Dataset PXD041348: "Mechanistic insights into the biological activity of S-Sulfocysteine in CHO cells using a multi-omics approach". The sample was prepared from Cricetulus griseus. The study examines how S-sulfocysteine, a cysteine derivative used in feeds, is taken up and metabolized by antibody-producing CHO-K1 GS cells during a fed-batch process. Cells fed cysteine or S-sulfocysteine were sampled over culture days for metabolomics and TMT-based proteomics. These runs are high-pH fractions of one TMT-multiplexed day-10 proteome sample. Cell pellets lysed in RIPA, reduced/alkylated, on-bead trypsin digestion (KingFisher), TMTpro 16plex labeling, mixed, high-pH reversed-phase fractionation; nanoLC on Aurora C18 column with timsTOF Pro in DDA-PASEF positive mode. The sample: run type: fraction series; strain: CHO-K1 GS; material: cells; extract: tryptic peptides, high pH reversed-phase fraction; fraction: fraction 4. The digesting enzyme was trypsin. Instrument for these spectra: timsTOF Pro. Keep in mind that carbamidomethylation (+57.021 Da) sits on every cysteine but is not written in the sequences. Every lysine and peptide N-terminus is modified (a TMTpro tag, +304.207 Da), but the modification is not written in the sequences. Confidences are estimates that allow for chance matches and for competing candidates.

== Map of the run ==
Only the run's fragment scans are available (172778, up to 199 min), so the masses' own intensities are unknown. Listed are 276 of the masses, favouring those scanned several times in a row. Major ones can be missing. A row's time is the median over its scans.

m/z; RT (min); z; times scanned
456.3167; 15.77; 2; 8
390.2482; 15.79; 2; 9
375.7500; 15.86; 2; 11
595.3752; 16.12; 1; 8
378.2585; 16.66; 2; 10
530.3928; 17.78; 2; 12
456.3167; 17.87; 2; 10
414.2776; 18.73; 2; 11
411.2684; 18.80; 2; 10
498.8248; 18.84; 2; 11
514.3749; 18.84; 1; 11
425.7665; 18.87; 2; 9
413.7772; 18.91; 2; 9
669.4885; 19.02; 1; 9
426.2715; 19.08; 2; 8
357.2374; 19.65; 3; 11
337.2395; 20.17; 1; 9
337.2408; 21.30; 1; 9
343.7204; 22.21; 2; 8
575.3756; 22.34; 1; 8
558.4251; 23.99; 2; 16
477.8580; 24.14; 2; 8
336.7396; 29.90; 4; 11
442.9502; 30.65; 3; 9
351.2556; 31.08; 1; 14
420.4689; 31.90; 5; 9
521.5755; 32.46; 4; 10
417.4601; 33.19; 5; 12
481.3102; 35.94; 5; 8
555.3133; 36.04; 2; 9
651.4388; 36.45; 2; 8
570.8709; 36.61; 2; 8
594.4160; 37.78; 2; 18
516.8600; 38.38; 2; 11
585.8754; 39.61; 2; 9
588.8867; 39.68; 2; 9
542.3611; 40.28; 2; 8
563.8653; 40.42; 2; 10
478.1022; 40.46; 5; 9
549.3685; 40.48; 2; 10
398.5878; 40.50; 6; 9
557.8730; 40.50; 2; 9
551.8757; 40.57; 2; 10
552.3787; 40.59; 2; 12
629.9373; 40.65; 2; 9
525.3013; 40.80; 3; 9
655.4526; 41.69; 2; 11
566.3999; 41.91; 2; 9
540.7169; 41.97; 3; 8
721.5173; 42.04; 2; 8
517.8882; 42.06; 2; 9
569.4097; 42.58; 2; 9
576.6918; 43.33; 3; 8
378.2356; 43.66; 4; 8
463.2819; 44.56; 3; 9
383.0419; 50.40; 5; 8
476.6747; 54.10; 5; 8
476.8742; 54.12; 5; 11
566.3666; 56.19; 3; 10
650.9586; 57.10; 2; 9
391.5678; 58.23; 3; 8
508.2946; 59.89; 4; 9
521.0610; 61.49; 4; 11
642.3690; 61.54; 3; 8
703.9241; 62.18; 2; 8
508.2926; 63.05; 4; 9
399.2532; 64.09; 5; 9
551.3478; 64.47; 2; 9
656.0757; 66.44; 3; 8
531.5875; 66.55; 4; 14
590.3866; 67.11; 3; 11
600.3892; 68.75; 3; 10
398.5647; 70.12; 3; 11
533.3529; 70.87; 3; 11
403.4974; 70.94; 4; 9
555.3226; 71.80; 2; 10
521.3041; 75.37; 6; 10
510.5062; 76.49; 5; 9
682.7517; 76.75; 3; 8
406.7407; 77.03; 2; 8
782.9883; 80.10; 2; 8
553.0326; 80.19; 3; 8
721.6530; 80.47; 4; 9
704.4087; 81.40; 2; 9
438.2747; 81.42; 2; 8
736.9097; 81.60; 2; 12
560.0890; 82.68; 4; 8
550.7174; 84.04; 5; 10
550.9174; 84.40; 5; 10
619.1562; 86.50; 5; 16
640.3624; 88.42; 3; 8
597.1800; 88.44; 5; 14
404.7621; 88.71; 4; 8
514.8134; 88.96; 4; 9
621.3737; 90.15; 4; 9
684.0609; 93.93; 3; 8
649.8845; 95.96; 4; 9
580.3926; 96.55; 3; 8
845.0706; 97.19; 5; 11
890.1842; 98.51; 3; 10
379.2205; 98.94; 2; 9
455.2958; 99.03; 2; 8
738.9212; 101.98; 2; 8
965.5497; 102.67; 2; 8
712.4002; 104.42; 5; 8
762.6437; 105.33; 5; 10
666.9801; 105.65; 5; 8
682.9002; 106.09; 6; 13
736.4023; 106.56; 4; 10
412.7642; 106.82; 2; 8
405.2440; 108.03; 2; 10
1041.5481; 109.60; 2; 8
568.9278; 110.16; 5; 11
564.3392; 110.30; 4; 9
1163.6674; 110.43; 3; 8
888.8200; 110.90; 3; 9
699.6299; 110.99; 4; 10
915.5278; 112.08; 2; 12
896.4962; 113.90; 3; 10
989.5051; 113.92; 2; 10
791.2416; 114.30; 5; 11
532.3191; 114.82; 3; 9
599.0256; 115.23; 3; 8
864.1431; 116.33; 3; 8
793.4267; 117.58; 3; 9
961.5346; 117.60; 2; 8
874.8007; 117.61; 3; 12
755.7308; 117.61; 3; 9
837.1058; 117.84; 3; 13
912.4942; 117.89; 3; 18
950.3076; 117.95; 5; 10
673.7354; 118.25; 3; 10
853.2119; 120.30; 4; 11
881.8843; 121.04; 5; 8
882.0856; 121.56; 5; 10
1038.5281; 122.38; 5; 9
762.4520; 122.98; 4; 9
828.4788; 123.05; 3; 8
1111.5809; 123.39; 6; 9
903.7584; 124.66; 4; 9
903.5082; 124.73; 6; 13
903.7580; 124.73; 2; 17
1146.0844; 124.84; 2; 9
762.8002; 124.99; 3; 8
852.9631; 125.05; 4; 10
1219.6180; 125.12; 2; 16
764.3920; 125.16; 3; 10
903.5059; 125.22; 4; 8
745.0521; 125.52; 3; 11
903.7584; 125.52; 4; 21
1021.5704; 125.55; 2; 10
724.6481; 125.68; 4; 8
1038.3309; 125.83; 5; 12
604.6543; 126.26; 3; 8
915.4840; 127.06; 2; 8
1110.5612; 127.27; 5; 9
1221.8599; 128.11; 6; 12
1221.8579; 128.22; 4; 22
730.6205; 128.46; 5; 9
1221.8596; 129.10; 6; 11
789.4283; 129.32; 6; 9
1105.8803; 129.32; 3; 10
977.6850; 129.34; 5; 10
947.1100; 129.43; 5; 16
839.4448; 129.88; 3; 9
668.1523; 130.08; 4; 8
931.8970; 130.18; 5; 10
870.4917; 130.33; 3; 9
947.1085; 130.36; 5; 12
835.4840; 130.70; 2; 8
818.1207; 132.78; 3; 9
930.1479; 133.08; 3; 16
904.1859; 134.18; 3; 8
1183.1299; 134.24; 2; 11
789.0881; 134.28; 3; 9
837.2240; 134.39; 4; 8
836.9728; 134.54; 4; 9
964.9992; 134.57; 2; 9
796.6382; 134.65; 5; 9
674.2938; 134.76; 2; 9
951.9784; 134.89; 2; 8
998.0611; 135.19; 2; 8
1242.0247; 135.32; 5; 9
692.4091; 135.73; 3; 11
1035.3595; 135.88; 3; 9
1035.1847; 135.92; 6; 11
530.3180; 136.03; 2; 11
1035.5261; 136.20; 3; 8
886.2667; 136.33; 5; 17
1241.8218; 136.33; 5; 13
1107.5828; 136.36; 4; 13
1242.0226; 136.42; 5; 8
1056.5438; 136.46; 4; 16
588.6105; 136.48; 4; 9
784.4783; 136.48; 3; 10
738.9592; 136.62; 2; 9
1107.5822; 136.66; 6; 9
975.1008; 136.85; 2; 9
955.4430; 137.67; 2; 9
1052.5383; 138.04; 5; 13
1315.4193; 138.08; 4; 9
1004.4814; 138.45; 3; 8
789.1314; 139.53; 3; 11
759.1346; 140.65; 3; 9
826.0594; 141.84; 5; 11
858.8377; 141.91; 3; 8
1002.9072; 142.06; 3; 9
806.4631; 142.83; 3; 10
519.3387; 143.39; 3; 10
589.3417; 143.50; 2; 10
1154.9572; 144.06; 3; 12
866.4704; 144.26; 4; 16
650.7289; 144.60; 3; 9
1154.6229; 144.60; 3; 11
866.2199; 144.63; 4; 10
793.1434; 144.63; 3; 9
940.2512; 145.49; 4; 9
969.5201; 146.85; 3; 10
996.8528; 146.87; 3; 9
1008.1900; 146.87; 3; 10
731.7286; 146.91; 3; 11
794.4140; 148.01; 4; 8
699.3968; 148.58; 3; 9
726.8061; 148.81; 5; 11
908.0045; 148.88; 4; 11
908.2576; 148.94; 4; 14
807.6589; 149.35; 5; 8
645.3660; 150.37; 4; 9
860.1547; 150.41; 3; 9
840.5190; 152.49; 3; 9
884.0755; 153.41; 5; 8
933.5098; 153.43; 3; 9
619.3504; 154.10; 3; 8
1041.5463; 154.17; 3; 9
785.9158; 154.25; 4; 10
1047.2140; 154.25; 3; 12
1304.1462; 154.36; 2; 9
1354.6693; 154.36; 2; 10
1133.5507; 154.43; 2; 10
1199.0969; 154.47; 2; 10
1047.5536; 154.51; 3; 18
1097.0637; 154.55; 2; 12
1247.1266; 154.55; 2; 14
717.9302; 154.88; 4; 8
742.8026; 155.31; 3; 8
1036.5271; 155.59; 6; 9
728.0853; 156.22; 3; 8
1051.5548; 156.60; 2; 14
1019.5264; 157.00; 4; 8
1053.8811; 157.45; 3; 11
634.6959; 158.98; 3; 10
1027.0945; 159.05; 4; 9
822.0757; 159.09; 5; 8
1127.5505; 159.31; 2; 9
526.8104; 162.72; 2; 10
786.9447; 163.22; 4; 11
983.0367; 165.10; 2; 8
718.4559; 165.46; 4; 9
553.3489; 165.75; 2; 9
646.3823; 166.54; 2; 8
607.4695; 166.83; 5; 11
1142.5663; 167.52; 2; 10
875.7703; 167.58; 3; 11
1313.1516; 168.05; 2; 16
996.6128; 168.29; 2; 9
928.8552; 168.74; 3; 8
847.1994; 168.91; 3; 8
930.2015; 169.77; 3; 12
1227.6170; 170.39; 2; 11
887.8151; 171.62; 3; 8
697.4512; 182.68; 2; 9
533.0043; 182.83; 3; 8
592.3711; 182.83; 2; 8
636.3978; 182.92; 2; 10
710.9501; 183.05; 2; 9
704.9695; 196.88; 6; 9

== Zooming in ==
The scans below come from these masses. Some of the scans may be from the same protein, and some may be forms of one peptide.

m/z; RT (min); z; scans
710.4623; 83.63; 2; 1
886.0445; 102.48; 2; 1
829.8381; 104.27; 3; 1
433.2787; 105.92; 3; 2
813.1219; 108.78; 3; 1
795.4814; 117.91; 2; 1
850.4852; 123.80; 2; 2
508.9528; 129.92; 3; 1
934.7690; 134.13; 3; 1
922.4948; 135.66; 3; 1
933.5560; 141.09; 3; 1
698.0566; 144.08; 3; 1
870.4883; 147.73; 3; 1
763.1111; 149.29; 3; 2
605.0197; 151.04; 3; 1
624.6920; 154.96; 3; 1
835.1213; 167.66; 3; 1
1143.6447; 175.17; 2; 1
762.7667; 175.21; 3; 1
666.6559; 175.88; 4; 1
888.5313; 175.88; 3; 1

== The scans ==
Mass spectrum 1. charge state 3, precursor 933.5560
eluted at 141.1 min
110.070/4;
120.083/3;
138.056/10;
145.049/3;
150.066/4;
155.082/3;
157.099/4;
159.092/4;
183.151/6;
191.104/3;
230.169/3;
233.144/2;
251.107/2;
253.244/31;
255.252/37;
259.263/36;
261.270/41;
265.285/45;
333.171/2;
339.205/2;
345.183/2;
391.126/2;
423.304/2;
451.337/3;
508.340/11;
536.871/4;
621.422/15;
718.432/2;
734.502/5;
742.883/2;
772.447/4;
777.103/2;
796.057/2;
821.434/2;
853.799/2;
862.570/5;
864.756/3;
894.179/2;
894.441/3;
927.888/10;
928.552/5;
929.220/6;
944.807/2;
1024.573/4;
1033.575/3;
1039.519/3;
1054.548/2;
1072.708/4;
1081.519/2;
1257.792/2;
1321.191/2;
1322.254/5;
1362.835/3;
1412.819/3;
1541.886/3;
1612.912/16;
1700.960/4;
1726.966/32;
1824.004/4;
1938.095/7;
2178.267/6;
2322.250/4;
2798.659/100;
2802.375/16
Best candidate: KEALTFDQANPIQILGK
Estimated confidence: high
Other possibilities: nothing close
Protein: Phospholipase A-2-activating protein (Plaa, G3HH63)
Fragment matches: 508.340 -> y2+, 621.422 -> y3+, 734.502 -> y4+, 862.570 -> y5+, 1072.708 -> y7+, 1257.792 -> y9+, 1541.886 -> b8+, 1612.912 -> b9+, 1726.966 -> b10+, 1824.004 -> b11+, 2178.267 -> b14+, 1024.573 -> b13-NH3++, 927.888 -> p-NH3+++, 2798.659 -> p+, 339.205 -> int PIQ, 120.083 -> imm F

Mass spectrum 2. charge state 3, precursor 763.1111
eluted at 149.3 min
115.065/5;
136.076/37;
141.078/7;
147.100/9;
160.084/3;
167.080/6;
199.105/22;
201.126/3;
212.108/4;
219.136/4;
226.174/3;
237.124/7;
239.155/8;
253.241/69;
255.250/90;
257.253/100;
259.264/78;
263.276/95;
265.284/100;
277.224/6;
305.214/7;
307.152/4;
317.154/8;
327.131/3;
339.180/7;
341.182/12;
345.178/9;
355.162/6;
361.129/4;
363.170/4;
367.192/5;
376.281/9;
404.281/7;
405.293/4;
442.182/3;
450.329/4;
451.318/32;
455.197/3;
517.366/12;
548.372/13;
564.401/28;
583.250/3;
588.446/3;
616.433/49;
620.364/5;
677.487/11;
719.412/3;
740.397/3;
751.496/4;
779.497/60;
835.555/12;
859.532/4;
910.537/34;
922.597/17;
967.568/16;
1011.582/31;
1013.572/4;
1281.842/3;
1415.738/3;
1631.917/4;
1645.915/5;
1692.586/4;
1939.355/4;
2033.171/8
Best candidate: VLVYMTPEQSASLLK
Estimated confidence: high
Other possibilities: nothing close
Protein: Leucine carboxyl methyltransferase 1 (Lcmt1, G3II57)
Fragment matches: 451.318 -> y1+, 564.401 -> y2+, 677.487 -> y3+, 835.555 -> y5+, 404.281 -> b1+, 517.366 -> b2+, 616.433 -> b3+, 779.497 -> b4+, 910.537 -> b5+, 1011.582 -> b6+, 355.162 -> int PEQ, 136.076 -> imm Y, 305.214 -> cleaved tag

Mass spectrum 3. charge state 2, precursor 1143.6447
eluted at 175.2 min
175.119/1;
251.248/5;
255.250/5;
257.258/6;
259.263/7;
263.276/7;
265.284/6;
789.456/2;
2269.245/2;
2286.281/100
Best candidate: AINWPEDIVFPALDILR
Estimated confidence: low
Other possibilities: nothing close
Protein: Phospholipase A-2-activating protein (Plaa, G3HH63), if the peptide is right
Fragment matches: 175.119 -> y1+, 789.456 -> b4+, 2286.281 -> p+

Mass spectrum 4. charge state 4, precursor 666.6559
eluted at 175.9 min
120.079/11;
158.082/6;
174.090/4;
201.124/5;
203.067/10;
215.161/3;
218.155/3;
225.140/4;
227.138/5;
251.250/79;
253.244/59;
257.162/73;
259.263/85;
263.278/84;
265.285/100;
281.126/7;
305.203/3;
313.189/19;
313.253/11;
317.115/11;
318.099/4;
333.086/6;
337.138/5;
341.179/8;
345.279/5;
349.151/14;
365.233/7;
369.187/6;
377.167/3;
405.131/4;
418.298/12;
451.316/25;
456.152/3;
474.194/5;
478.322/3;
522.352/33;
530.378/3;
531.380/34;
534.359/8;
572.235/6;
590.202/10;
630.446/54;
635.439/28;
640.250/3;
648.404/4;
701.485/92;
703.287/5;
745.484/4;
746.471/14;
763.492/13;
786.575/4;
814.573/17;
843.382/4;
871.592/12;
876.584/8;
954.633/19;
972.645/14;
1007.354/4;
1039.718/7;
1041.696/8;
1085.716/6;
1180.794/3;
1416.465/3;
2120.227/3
Best candidate: LLVALGTLISDDSNAIQLAK
Estimated confidence: fairly high
Other possibilities: nothing close
Protein: Phospholipase A-2-activating protein (Plaa, G3HH63)
Fragment matches: 451.316 -> y1+, 522.352 -> y2+, 635.439 -> y3+, 763.492 -> y4+, 876.584 -> y5+, 418.298 -> b1+, 531.380 -> b2+, 630.446 -> b3+, 701.485 -> b4+, 814.573 -> b5+, 871.592 -> b6+, 972.645 -> b7+, 1085.716 -> b8+, 745.484 -> y4-H2O+, 746.471 -> y4-NH3+, 954.633 -> b7-H2O+, 1180.794 -> b9-H2O+, 786.575 -> a5+

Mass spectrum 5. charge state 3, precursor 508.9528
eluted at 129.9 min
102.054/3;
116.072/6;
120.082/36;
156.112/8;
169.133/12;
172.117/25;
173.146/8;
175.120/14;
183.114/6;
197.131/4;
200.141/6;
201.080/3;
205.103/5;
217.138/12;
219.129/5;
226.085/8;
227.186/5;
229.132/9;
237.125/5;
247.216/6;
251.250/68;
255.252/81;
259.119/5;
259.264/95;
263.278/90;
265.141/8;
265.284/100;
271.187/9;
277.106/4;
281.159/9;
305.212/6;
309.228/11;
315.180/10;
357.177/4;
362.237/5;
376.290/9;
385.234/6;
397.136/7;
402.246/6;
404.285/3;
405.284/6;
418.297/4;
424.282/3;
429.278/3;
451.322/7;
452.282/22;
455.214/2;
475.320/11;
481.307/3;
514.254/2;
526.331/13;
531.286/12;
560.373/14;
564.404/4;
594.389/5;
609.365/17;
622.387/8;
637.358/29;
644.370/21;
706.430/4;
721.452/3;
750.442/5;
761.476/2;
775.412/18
Best candidate: FGQIMIENLR
Estimated confidence: high
Other possibilities: nothing close
Protein: Leucine carboxyl methyltransferase 1 (Lcmt1, G3II57)
Fragment matches: 175.120 -> y1+, 402.246 -> y3+, 531.286 -> y4+, 644.370 -> y5+, 775.412 -> y6+, 452.282 -> b1+, 637.358 -> b3+, 750.442 -> b4+, 514.254 -> y4-NH3+, 424.282 -> a1+, 481.307 -> a2+, 609.365 -> a3+, 357.177 -> int IEN, 102.054 -> imm E, 120.082 -> imm F, 305.212 -> cleaved tag

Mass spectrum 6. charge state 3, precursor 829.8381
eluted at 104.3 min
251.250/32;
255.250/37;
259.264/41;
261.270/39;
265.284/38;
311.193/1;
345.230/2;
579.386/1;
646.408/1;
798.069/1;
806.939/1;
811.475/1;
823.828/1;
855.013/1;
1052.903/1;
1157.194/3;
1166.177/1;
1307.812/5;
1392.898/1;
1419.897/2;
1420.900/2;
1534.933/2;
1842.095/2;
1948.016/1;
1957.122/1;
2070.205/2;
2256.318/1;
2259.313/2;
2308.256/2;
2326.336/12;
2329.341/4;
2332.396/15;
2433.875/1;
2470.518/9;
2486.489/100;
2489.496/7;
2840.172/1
Best candidate: IIDKTQLNSSSLQK
Estimated confidence: fairly high
Other possibilities: nothing close
Protein: Serine/threonine-protein kinase MARK2 (Mark2, A0A9J7JLH7)
Fragment matches: 579.386 -> y2+, 1842.095 -> y11+, 1957.122 -> y12+, 2070.205 -> y13+, 646.408 -> b3+, 1307.812 -> b6+, 1420.900 -> b7+, 1534.933 -> b8+, 855.013 -> b10++, 1392.898 -> a7+, 823.828 -> p-H2O+++

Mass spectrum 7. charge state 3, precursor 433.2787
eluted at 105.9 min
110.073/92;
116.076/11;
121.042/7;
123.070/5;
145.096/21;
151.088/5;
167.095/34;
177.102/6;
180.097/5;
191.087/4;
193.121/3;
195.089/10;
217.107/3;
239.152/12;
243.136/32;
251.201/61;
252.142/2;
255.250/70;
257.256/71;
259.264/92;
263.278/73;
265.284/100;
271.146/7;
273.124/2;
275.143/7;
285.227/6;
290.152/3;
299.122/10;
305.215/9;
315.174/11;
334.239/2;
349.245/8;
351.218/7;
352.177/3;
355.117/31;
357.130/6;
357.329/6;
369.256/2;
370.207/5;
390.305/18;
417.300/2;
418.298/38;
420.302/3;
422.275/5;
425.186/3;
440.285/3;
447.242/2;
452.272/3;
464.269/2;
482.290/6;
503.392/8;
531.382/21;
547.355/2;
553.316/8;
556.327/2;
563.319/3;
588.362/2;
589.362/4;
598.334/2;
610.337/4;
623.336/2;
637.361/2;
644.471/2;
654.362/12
Best candidate: LILTALGHR
Estimated confidence: very low
Other possibilities: nothing close
Protein: 3'-5' exoribonuclease HELZ2 (Helz2, A0A9J7G412), if the peptide is right
Fragment matches: 482.290 -> y4+, 553.316 -> y5+, 654.362 -> y6+, 418.298 -> b1+, 531.382 -> b2+, 644.471 -> b3+, 352.177 -> y3-NH3+, 464.269 -> y4-H2O+, 390.305 -> a1+, 503.392 -> a2+, 110.073 -> imm H, 305.215 -> cleaved tag

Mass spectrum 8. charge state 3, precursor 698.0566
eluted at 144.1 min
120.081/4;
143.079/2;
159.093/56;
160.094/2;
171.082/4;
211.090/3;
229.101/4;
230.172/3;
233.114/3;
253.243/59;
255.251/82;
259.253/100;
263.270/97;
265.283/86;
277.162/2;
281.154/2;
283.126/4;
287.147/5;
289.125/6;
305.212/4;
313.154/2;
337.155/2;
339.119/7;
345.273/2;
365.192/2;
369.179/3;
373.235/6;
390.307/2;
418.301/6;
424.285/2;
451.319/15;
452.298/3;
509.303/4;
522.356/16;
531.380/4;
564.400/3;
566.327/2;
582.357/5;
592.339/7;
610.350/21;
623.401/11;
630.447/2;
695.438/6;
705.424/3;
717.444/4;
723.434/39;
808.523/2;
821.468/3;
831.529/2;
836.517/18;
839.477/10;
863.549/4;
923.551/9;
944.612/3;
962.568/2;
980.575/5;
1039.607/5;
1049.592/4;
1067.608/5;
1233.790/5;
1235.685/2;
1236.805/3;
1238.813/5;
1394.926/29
Best candidate: FGTLLSGSWDTTAK
Estimated confidence: high
Other possibilities: nothing close
Protein: Phospholipase A-2-activating protein (Plaa, G3HH63)
Fragment matches: 451.319 -> y1+, 522.356 -> y2+, 623.401 -> y3+, 839.477 -> y5+, 509.303 -> b2+, 610.350 -> b3+, 723.434 -> b4+, 836.517 -> b5+, 923.551 -> b6+, 980.575 -> b7+, 1067.608 -> b8+, 821.468 -> y5-H2O+, 592.339 -> b3-H2O+, 705.424 -> b4-H2O+, 962.568 -> b7-H2O+, 1049.592 -> b8-H2O+, 424.285 -> a1+, 582.357 -> a3+, 695.438 -> a4+, 808.523 -> a5+, 1039.607 -> a8+, 120.081 -> imm F, 159.093 -> imm W, 305.212 -> cleaved tag

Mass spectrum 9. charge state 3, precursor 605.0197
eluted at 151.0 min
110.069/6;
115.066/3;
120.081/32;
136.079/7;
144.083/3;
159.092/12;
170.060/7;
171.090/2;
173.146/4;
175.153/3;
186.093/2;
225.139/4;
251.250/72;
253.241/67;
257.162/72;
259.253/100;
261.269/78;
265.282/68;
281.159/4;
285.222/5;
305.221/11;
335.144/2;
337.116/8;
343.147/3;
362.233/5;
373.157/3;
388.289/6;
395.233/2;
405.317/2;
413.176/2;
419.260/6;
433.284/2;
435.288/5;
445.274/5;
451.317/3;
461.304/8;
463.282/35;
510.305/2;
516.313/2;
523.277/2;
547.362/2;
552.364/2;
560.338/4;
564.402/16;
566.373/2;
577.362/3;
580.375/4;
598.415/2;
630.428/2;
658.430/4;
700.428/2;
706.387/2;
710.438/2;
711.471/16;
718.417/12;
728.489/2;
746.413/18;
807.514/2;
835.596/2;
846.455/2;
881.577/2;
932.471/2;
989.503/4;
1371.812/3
Best candidate: GTPWEGGLFKL
Estimated confidence: high
Other possibilities: nothing close
Protein: SUMO-conjugating enzyme UBC9 (Ube2i, A0A8C2MT08)
Fragment matches: 564.402 -> y2+, 711.471 -> y3+, 881.577 -> y5+, 362.233 -> b1+, 463.282 -> b2+, 560.338 -> b3+, 746.413 -> b4+, 932.471 -> b6+, 989.503 -> b7+, 445.274 -> b2-H2O+, 435.288 -> a2+, 718.417 -> a4+, 120.081 -> imm F, 159.092 -> imm W

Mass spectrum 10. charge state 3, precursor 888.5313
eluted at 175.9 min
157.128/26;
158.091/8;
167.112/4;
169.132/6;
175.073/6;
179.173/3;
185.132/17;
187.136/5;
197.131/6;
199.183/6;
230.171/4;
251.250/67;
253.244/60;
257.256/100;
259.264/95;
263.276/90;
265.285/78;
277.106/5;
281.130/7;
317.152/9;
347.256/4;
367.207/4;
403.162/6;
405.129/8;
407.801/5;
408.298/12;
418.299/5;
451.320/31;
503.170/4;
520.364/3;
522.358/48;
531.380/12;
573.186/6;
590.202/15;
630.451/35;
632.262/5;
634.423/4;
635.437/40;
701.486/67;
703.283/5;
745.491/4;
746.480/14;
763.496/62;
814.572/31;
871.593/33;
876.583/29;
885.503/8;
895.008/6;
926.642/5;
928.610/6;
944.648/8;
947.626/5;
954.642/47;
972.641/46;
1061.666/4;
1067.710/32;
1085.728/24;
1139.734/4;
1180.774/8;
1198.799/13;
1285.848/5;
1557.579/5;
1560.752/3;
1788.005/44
The same neutral mass as scan 4, in a different charge state and at about the same time. The peaks in common include scan 4's b6+, b7+, b8+, y1+, y2+, y3+, y4+ and y5+.
Best candidate: LLVALGTLISDDSNAIQLAK
Estimated confidence: high
Other possibilities: nothing close
Protein: Phospholipase A-2-activating protein (Plaa, G3HH63)
Fragment matches: 451.320 -> y1+, 522.358 -> y2+, 635.437 -> y3+, 763.496 -> y4+, 876.583 -> y5+, 947.626 -> y6+, 1061.666 -> y7+, 418.299 -> b1+, 531.380 -> b2+, 630.451 -> b3+, 701.486 -> b4+, 814.572 -> b5+, 871.593 -> b6+, 972.641 -> b7+, 1085.728 -> b8+, 1198.799 -> b9+, 1285.848 -> b10+, 1788.005 -> b15+, 745.491 -> y4-H2O+, 746.480 -> y4-NH3+, 954.642 -> b7-H2O+, 1067.710 -> b8-H2O+, 944.648 -> a7+

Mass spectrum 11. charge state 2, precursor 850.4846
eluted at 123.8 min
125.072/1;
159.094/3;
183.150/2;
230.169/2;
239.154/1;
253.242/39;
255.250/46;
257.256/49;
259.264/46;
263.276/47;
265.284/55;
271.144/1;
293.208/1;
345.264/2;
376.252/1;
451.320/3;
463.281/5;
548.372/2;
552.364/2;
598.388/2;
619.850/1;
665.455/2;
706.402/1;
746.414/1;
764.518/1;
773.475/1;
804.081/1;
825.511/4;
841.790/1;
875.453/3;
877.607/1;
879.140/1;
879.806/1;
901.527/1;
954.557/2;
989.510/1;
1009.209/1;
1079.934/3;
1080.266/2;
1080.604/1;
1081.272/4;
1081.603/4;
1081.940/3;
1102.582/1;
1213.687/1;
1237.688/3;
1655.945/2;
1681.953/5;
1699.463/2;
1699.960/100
Compared with scan 9, the neutral mass is about 113.08 Da lighter. Shared peaks include scan 9's b2+, b4+ and b7+. Moved by the same mass: scan 9's y2+ to 451.320 (y1+ here), y3+ to 598.388 (y2+ here).
Best candidate: GTPWEGGLFK
Estimated confidence: fairly high
Other possibilities: nothing close
Protein: SUMO-conjugating enzyme UBC9 (Ube2i, A0A8C2MT08)
Fragment matches: 451.320 -> y1+, 598.388 -> y2+, 825.511 -> y5+, 954.557 -> y6+, 1237.688 -> y8+, 463.281 -> b2+, 746.414 -> b4+, 875.453 -> b5+, 989.510 -> b7+, 1102.582 -> b8+, 1699.960 -> p+, 159.094 -> imm W

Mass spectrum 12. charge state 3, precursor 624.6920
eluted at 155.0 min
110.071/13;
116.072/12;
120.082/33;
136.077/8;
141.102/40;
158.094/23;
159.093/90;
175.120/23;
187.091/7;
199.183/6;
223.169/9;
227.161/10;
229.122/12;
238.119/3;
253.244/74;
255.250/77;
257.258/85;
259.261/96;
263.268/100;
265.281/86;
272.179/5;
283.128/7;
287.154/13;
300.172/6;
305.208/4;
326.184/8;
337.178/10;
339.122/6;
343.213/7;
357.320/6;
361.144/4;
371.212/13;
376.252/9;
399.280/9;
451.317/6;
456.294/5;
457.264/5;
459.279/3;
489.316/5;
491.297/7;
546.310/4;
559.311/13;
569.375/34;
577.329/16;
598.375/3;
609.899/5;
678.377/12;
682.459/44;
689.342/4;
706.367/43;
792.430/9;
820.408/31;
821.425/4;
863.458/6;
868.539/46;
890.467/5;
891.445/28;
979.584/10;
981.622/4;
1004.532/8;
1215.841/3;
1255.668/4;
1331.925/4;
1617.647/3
Best candidate: ANSENALWLLLPAR
Estimated confidence: high
Other possibilities: nothing close
Protein: 3'-5' exoribonuclease HELZ2 (Helz2, A0A9J7G412)
Fragment matches: 175.120 -> y1+, 343.213 -> y3+, 456.294 -> y4+, 569.375 -> y5+, 682.459 -> y6+, 868.539 -> y7+, 981.622 -> y8+, 376.252 -> b1+, 577.329 -> b3+, 706.367 -> b4+, 820.408 -> b5+, 891.445 -> b6+, 1004.532 -> b7+, 158.094 -> y1-NH3+, 326.184 -> y3-NH3+, 559.311 -> b3-H2O+, 689.342 -> b4-NH3+, 678.377 -> a4+, 863.458 -> a6+, 159.093 -> imm W

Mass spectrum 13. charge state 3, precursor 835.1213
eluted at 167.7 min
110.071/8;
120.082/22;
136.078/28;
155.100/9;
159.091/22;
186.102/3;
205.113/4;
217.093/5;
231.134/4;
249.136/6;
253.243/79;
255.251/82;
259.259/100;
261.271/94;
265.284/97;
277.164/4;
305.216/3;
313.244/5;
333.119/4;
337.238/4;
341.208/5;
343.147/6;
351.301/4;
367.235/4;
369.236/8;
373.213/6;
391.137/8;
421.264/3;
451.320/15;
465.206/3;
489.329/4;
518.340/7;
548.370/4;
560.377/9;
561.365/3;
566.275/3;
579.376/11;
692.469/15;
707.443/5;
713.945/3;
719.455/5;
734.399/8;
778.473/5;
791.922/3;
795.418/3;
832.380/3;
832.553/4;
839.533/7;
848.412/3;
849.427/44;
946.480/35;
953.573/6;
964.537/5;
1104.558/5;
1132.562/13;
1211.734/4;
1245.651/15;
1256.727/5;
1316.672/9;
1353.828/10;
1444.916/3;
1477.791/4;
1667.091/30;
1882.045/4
Best candidate: NVSEDPWLAAYNFLQK
Estimated confidence: high
Other possibilities: nothing close
Protein: Phospholipase A-2-activating protein (Plaa, G3HH63)
Fragment matches: 451.320 -> y1+, 579.376 -> y2+, 692.469 -> y3+, 839.533 -> y4+, 953.573 -> y5+, 734.399 -> b4+, 849.427 -> b5+, 946.480 -> b6+, 1132.562 -> b7+, 1245.651 -> b8+, 1316.672 -> b9+, 561.365 -> y2-H2O+, 1104.558 -> a7+, 120.082 -> imm F, 136.078 -> imm Y, 159.091 -> imm W, 305.216 -> cleaved tag

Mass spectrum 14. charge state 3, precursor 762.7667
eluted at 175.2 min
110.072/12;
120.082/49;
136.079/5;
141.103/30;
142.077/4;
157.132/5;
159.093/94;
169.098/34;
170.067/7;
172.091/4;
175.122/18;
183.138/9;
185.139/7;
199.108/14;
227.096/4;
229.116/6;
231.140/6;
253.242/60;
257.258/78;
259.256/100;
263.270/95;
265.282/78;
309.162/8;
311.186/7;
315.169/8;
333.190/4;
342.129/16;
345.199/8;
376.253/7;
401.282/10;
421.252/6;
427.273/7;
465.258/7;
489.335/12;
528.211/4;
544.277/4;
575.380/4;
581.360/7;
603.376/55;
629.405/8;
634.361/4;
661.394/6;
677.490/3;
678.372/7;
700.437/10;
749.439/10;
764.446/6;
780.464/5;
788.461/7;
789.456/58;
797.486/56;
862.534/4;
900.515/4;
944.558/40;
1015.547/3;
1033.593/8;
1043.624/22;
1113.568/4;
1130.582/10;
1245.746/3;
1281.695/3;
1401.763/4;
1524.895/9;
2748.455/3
Best candidate: AINWPEDIVFPALDILR
Estimated confidence: high
Other possibilities: nothing close
Protein: Phospholipase A-2-activating protein (Plaa, G3HH63)
Fragment matches: 175.122 -> y1+, 401.282 -> y3+, 629.405 -> y5+, 700.437 -> y6+, 797.486 -> y7+, 944.558 -> y8+, 1043.624 -> y9+, 376.253 -> b1+, 489.335 -> b2+, 603.376 -> b3+, 789.456 -> b4+, 1015.547 -> b6+, 1130.582 -> b7+, 780.464 -> y7-NH3+, 1113.568 -> b7-NH3+, 575.380 -> a3+, 342.129 -> int PED, 528.211 -> int WPED, 120.082 -> imm F, 159.093 -> imm W

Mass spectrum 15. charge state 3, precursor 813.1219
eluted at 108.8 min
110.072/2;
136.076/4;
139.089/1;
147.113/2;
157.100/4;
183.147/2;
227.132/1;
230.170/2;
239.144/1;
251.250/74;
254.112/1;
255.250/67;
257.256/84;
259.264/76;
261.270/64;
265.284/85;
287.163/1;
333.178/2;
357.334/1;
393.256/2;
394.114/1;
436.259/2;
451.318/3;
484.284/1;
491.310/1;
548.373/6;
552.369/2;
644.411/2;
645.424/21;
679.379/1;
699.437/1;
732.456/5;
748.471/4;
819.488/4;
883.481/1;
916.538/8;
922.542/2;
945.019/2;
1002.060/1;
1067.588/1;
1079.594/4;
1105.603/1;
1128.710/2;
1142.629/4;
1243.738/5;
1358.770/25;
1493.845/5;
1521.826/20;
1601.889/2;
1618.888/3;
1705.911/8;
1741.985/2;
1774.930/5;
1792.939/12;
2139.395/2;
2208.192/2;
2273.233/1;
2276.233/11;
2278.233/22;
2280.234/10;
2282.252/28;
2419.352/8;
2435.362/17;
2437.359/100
Best candidate: MLFKDDYPSSPPK
Estimated confidence: high
Other possibilities: nothing close
Protein: SUMO-conjugating enzyme UBC9 (Ube2i, A0A8C2MT08)
Fragment matches: 451.318 -> y1+, 548.373 -> y2+, 645.424 -> y3+, 732.456 -> y4+, 819.488 -> y5+, 916.538 -> y6+, 1079.594 -> y7+, 945.019 -> y11++, 436.259 -> b1+, 1128.710 -> b4+, 1243.738 -> b5+, 1358.770 -> b6+, 1521.826 -> b7+, 1618.888 -> b8+, 1705.911 -> b9+, 1792.939 -> b10+, 1774.930 -> b10-H2O+, 2437.359 -> p+, 136.076 -> imm Y

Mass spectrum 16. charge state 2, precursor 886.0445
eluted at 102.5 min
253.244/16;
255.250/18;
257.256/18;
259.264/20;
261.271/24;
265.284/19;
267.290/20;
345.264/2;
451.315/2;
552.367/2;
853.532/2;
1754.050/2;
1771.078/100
Best candidate: GVTGVTVTSITK
Estimated confidence: fairly high
Other possibilities: nothing close
Protein: 3'-5' exoribonuclease HELZ2 (Helz2, A0A9J7G412)
Fragment matches: 451.315 -> y1+, 552.367 -> y2+, 853.532 -> y5+, 1771.078 -> p+

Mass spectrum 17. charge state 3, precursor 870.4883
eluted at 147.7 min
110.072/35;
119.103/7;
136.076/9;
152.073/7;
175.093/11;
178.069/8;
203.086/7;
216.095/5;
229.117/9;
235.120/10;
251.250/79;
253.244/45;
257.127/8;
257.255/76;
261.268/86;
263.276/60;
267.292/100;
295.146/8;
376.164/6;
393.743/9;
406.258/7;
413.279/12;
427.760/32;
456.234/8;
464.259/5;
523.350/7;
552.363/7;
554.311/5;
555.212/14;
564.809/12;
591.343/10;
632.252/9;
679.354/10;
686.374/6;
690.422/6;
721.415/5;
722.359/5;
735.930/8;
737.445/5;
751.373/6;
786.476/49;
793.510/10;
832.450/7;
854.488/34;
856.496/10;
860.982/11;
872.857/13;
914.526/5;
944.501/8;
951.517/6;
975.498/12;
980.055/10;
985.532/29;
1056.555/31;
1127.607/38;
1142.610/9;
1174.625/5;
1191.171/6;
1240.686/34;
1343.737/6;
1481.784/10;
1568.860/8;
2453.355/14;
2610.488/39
Best candidate: TYTLAMAALEVVQQPHTK
Estimated confidence: high
Other possibilities: nothing close
Protein: 3'-5' exoribonuclease HELZ2 (Helz2, A0A9J7G412)
Fragment matches: 552.363 -> y2+, 786.476 -> y4+, 393.743 -> y4++, 914.526 -> y5+, 406.258 -> b1+, 854.488 -> b5+, 985.532 -> b6+, 1056.555 -> b7+, 1127.607 -> b8+, 1240.686 -> b9+, 110.072 -> imm H, 136.076 -> imm Y

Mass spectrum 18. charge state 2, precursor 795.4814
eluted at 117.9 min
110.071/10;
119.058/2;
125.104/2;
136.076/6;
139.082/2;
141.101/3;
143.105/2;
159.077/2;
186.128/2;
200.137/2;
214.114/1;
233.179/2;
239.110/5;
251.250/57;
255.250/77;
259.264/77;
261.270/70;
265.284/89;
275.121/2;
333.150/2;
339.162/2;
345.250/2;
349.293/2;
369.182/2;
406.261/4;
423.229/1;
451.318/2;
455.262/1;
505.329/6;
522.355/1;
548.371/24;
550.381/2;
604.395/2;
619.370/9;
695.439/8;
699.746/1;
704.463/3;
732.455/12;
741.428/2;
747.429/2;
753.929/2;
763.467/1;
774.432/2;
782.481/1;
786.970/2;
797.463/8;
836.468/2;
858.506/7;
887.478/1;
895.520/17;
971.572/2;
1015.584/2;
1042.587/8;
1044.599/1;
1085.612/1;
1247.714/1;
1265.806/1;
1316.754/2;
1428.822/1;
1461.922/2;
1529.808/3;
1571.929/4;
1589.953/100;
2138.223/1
Best candidate: TVNIYFPK
Estimated confidence: high
Other possibilities: nothing close
Protein: Phospholipase A-2-activating protein (Plaa, G3HH63)
Fragment matches: 451.318 -> y1+, 548.371 -> y2+, 695.439 -> y3+, 858.506 -> y4+, 406.261 -> b1+, 505.329 -> b2+, 619.370 -> b3+, 732.455 -> b4+, 895.520 -> b5+, 1042.587 -> b6+, 704.463 -> a4+, 786.970 -> p-NH3++, 1589.953 -> p+, 136.076 -> imm Y

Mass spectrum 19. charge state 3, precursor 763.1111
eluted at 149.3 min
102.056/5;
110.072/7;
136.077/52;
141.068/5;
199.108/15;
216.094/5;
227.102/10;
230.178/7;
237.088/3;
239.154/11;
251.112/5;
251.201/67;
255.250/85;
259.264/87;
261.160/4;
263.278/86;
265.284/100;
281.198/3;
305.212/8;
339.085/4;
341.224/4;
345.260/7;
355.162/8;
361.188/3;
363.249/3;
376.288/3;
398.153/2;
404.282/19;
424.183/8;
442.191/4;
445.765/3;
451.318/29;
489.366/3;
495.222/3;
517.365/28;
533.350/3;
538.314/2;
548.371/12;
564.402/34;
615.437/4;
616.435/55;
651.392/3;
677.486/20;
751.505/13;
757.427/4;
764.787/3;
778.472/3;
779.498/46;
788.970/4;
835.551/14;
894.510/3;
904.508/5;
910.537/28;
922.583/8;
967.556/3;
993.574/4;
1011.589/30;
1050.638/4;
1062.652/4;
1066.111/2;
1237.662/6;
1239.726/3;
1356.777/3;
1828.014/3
Same precursor as scan 2 and at about the same time. The peaks in common include scan 2's b3+, b4+, b5+, b6+, y1+, y2+, y3+ and y5+.
Best candidate: VLVYMTPEQSASLLK
Estimated confidence: high
Other possibilities: nothing close
Protein: Leucine carboxyl methyltransferase 1 (Lcmt1, G3II57)
Fragment matches: 451.318 -> y1+, 564.402 -> y2+, 677.486 -> y3+, 835.551 -> y5+, 922.583 -> y6+, 1050.638 -> y7+, 404.282 -> b1+, 517.365 -> b2+, 616.435 -> b3+, 779.498 -> b4+, 910.537 -> b5+, 1011.589 -> b6+, 1237.662 -> b8+, 993.574 -> b6-H2O+, 376.288 -> a1+, 489.366 -> a2+, 751.505 -> a4+, 757.427 -> p-NH3+++, 355.162 -> int PEQ, 442.191 -> int PEQS, 495.222 -> int VYMT, 102.056 -> imm E, 136.077 -> imm Y, 305.212 -> cleaved tag

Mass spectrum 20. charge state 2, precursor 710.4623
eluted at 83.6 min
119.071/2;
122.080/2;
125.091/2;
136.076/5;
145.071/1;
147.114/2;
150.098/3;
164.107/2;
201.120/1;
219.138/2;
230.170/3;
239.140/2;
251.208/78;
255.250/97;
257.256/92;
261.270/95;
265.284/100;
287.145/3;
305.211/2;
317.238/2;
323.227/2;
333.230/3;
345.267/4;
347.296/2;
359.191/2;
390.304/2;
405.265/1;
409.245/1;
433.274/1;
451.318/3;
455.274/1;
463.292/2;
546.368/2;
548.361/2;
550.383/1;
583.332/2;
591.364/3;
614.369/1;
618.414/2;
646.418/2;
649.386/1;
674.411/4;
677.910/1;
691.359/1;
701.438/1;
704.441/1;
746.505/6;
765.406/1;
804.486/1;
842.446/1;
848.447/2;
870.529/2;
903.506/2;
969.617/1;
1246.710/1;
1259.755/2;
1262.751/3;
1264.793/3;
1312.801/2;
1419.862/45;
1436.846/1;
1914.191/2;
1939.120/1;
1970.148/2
Best candidate: QLQPVVK
Estimated confidence: fairly high
Other possibilities: nothing close
Protein: 3'-5' exoribonuclease HELZ2 (Helz2, A0A9J7G412)
Fragment matches: 451.318 -> y1+, 550.383 -> y2+, 746.505 -> y4+, 433.274 -> b1+, 546.368 -> b2+, 674.411 -> b3+, 870.529 -> b5+, 969.617 -> b6+, 646.418 -> a3+, 305.211 -> cleaved tag

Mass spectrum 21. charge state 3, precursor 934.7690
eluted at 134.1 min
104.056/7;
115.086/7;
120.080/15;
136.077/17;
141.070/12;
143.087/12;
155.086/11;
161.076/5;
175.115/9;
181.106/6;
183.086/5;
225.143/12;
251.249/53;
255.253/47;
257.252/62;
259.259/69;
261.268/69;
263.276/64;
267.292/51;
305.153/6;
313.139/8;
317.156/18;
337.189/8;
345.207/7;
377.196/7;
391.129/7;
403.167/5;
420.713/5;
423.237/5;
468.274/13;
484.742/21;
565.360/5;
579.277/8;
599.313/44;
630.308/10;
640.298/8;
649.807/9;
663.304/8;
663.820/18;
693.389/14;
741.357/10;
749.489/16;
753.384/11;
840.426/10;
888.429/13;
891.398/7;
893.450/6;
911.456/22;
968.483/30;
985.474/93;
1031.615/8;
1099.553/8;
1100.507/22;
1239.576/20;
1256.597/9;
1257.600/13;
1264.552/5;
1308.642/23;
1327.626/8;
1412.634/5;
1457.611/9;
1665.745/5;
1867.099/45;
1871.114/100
Best candidate: YMPGSAGMGTSMAGVDPFTGSSAYR
Estimated confidence: high
Other possibilities: nothing close
Protein: Phospholipase A-2-activating protein (Plaa, G3HH63)
Fragment matches: 640.298 -> y6+, 741.357 -> y7+, 888.429 -> y8+, 985.474 -> y9+, 1100.507 -> y10+, 1256.597 -> y12+, 1327.626 -> y13+, 468.274 -> b1+, 599.313 -> b2+, 753.384 -> b4+, 840.426 -> b5+, 911.456 -> b6+, 968.483 -> b7+, 1257.600 -> b10+, 893.450 -> b6-H2O+, 1239.576 -> b10-H2O+, 120.080 -> imm F, 136.077 -> imm Y

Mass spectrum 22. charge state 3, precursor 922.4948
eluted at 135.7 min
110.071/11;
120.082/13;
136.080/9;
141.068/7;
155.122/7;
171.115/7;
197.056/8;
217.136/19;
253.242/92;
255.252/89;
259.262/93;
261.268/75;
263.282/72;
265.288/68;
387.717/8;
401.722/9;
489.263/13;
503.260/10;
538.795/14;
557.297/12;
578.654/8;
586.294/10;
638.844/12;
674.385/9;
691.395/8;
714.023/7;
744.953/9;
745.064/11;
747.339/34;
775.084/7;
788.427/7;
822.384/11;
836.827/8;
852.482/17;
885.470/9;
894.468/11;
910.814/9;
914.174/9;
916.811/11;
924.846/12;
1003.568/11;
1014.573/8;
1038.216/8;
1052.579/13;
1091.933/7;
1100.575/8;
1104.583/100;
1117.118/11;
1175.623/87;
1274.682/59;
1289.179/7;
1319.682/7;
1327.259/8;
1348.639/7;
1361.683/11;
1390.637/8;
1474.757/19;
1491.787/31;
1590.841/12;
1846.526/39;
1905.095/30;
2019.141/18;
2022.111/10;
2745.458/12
Best candidate: DHPFGFVAVPTKNPDGTMNL
Estimated confidence: fairly high
Other possibilities: nothing close
Protein: SUMO-conjugating enzyme UBC9 (Ube2i, A0A8C2MT08)
Fragment matches: 747.339 -> y7+, 1491.787 -> y11+, 1590.841 -> y12+, 557.297 -> b2+, 503.260 -> b6++, 1104.583 -> b7+, 1175.623 -> b8+, 1274.682 -> b9+, 1905.095 -> b12+, 2019.141 -> b13+, 1474.757 -> y11-NH3+, 916.811 -> p-NH3+++, 110.071 -> imm H, 120.082 -> imm F

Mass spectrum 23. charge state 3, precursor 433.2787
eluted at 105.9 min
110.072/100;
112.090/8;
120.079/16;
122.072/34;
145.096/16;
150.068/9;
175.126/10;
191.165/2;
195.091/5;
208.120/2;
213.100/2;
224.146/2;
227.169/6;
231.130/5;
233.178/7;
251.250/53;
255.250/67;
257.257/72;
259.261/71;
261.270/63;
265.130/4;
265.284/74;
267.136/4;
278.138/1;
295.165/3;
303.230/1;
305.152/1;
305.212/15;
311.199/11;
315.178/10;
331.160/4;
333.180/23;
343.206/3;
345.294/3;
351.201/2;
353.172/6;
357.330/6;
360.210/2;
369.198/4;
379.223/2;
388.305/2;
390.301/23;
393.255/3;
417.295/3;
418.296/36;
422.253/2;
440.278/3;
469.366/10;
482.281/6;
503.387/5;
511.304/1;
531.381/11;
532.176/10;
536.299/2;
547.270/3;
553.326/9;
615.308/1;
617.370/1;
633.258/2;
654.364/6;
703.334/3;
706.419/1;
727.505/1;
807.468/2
Best candidate: LILTALGHR
Estimated confidence: medium
Other possibilities: nothing close
Protein: 3'-5' exoribonuclease HELZ2 (Helz2, A0A9J7G412), if the peptide is right
Fragment matches: 369.198 -> y3+, 482.281 -> y4+, 654.364 -> y6+, 418.296 -> b1+, 531.381 -> b2+, 727.505 -> b4-H2O+, 390.301 -> a1+, 503.387 -> a2+, 110.072 -> imm H, 305.212 -> cleaved tag

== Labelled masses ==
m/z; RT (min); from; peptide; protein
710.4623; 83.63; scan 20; QLQPVVK; Helz2
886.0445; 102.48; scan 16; GVTGVTVTSITK; Helz2
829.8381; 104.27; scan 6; IIDKTQLNSSSLQK; Mark2
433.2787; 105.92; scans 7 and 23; LILTALGHR (uncertain); Helz2, if the peptide is right
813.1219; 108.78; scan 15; MLFKDDYPSSPPK; Ube2i
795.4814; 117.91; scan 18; TVNIYFPK; Plaa
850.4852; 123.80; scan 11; GTPWEGGLFK; Ube2i
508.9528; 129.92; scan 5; FGQIMIENLR; Lcmt1
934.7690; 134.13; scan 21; YMPGSAGMGTSMAGVDPFTGSSAYR; Plaa
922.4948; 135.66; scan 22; DHPFGFVAVPTKNPDGTMNL; Ube2i
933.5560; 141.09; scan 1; KEALTFDQANPIQILGK; Plaa
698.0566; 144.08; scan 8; FGTLLSGSWDTTAK; Plaa
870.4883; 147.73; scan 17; TYTLAMAALEVVQQPHTK; Helz2
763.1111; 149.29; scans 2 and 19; VLVYMTPEQSASLLK; Lcmt1
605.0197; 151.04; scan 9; GTPWEGGLFKL; Ube2i
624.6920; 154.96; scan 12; ANSENALWLLLPAR; Helz2
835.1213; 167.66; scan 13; NVSEDPWLAAYNFLQK; Plaa
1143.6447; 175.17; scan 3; AINWPEDIVFPALDILR (uncertain); Plaa, if the peptide is right
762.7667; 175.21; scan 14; AINWPEDIVFPALDILR; Plaa
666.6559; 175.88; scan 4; LLVALGTLISDDSNAIQLAK; Plaa
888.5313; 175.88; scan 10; LLVALGTLISDDSNAIQLAK; Plaa

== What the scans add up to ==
- Scans 1, 4, 8, 10, 13, 14, 18 and 21: 7 peptides of Phospholipase A-2-activating protein (Plaa, G3HH63). These scans cover residues 123-136, 421-436, 500-524, 530-554, 602-618 and 745-764 of its 795 residues. Scan 3 may belong here too.
- Scans 2, 5 and 19: 2 peptides of Leucine carboxyl methyltransferase 1 (Lcmt1, G3II57). These scans cover residues 194-208 and 231-240 of its 328 residues.
- Scans 9, 11, 15 and 22: 4 peptides of SUMO-conjugating enzyme UBC9 (Ube2i, A0A8C2MT08). These scans cover residues 19-38, 50-60 and 62-74 of its 158 residues.
- Scans 12, 16, 17 and 20: 4 peptides of 3'-5' exoribonuclease HELZ2 (Helz2, A0A9J7G412). These scans cover residues 685-698, 797-814, 2656-2662 and 2804-2815 of its 2914 residues. Scans 7 and 23 may belong here too.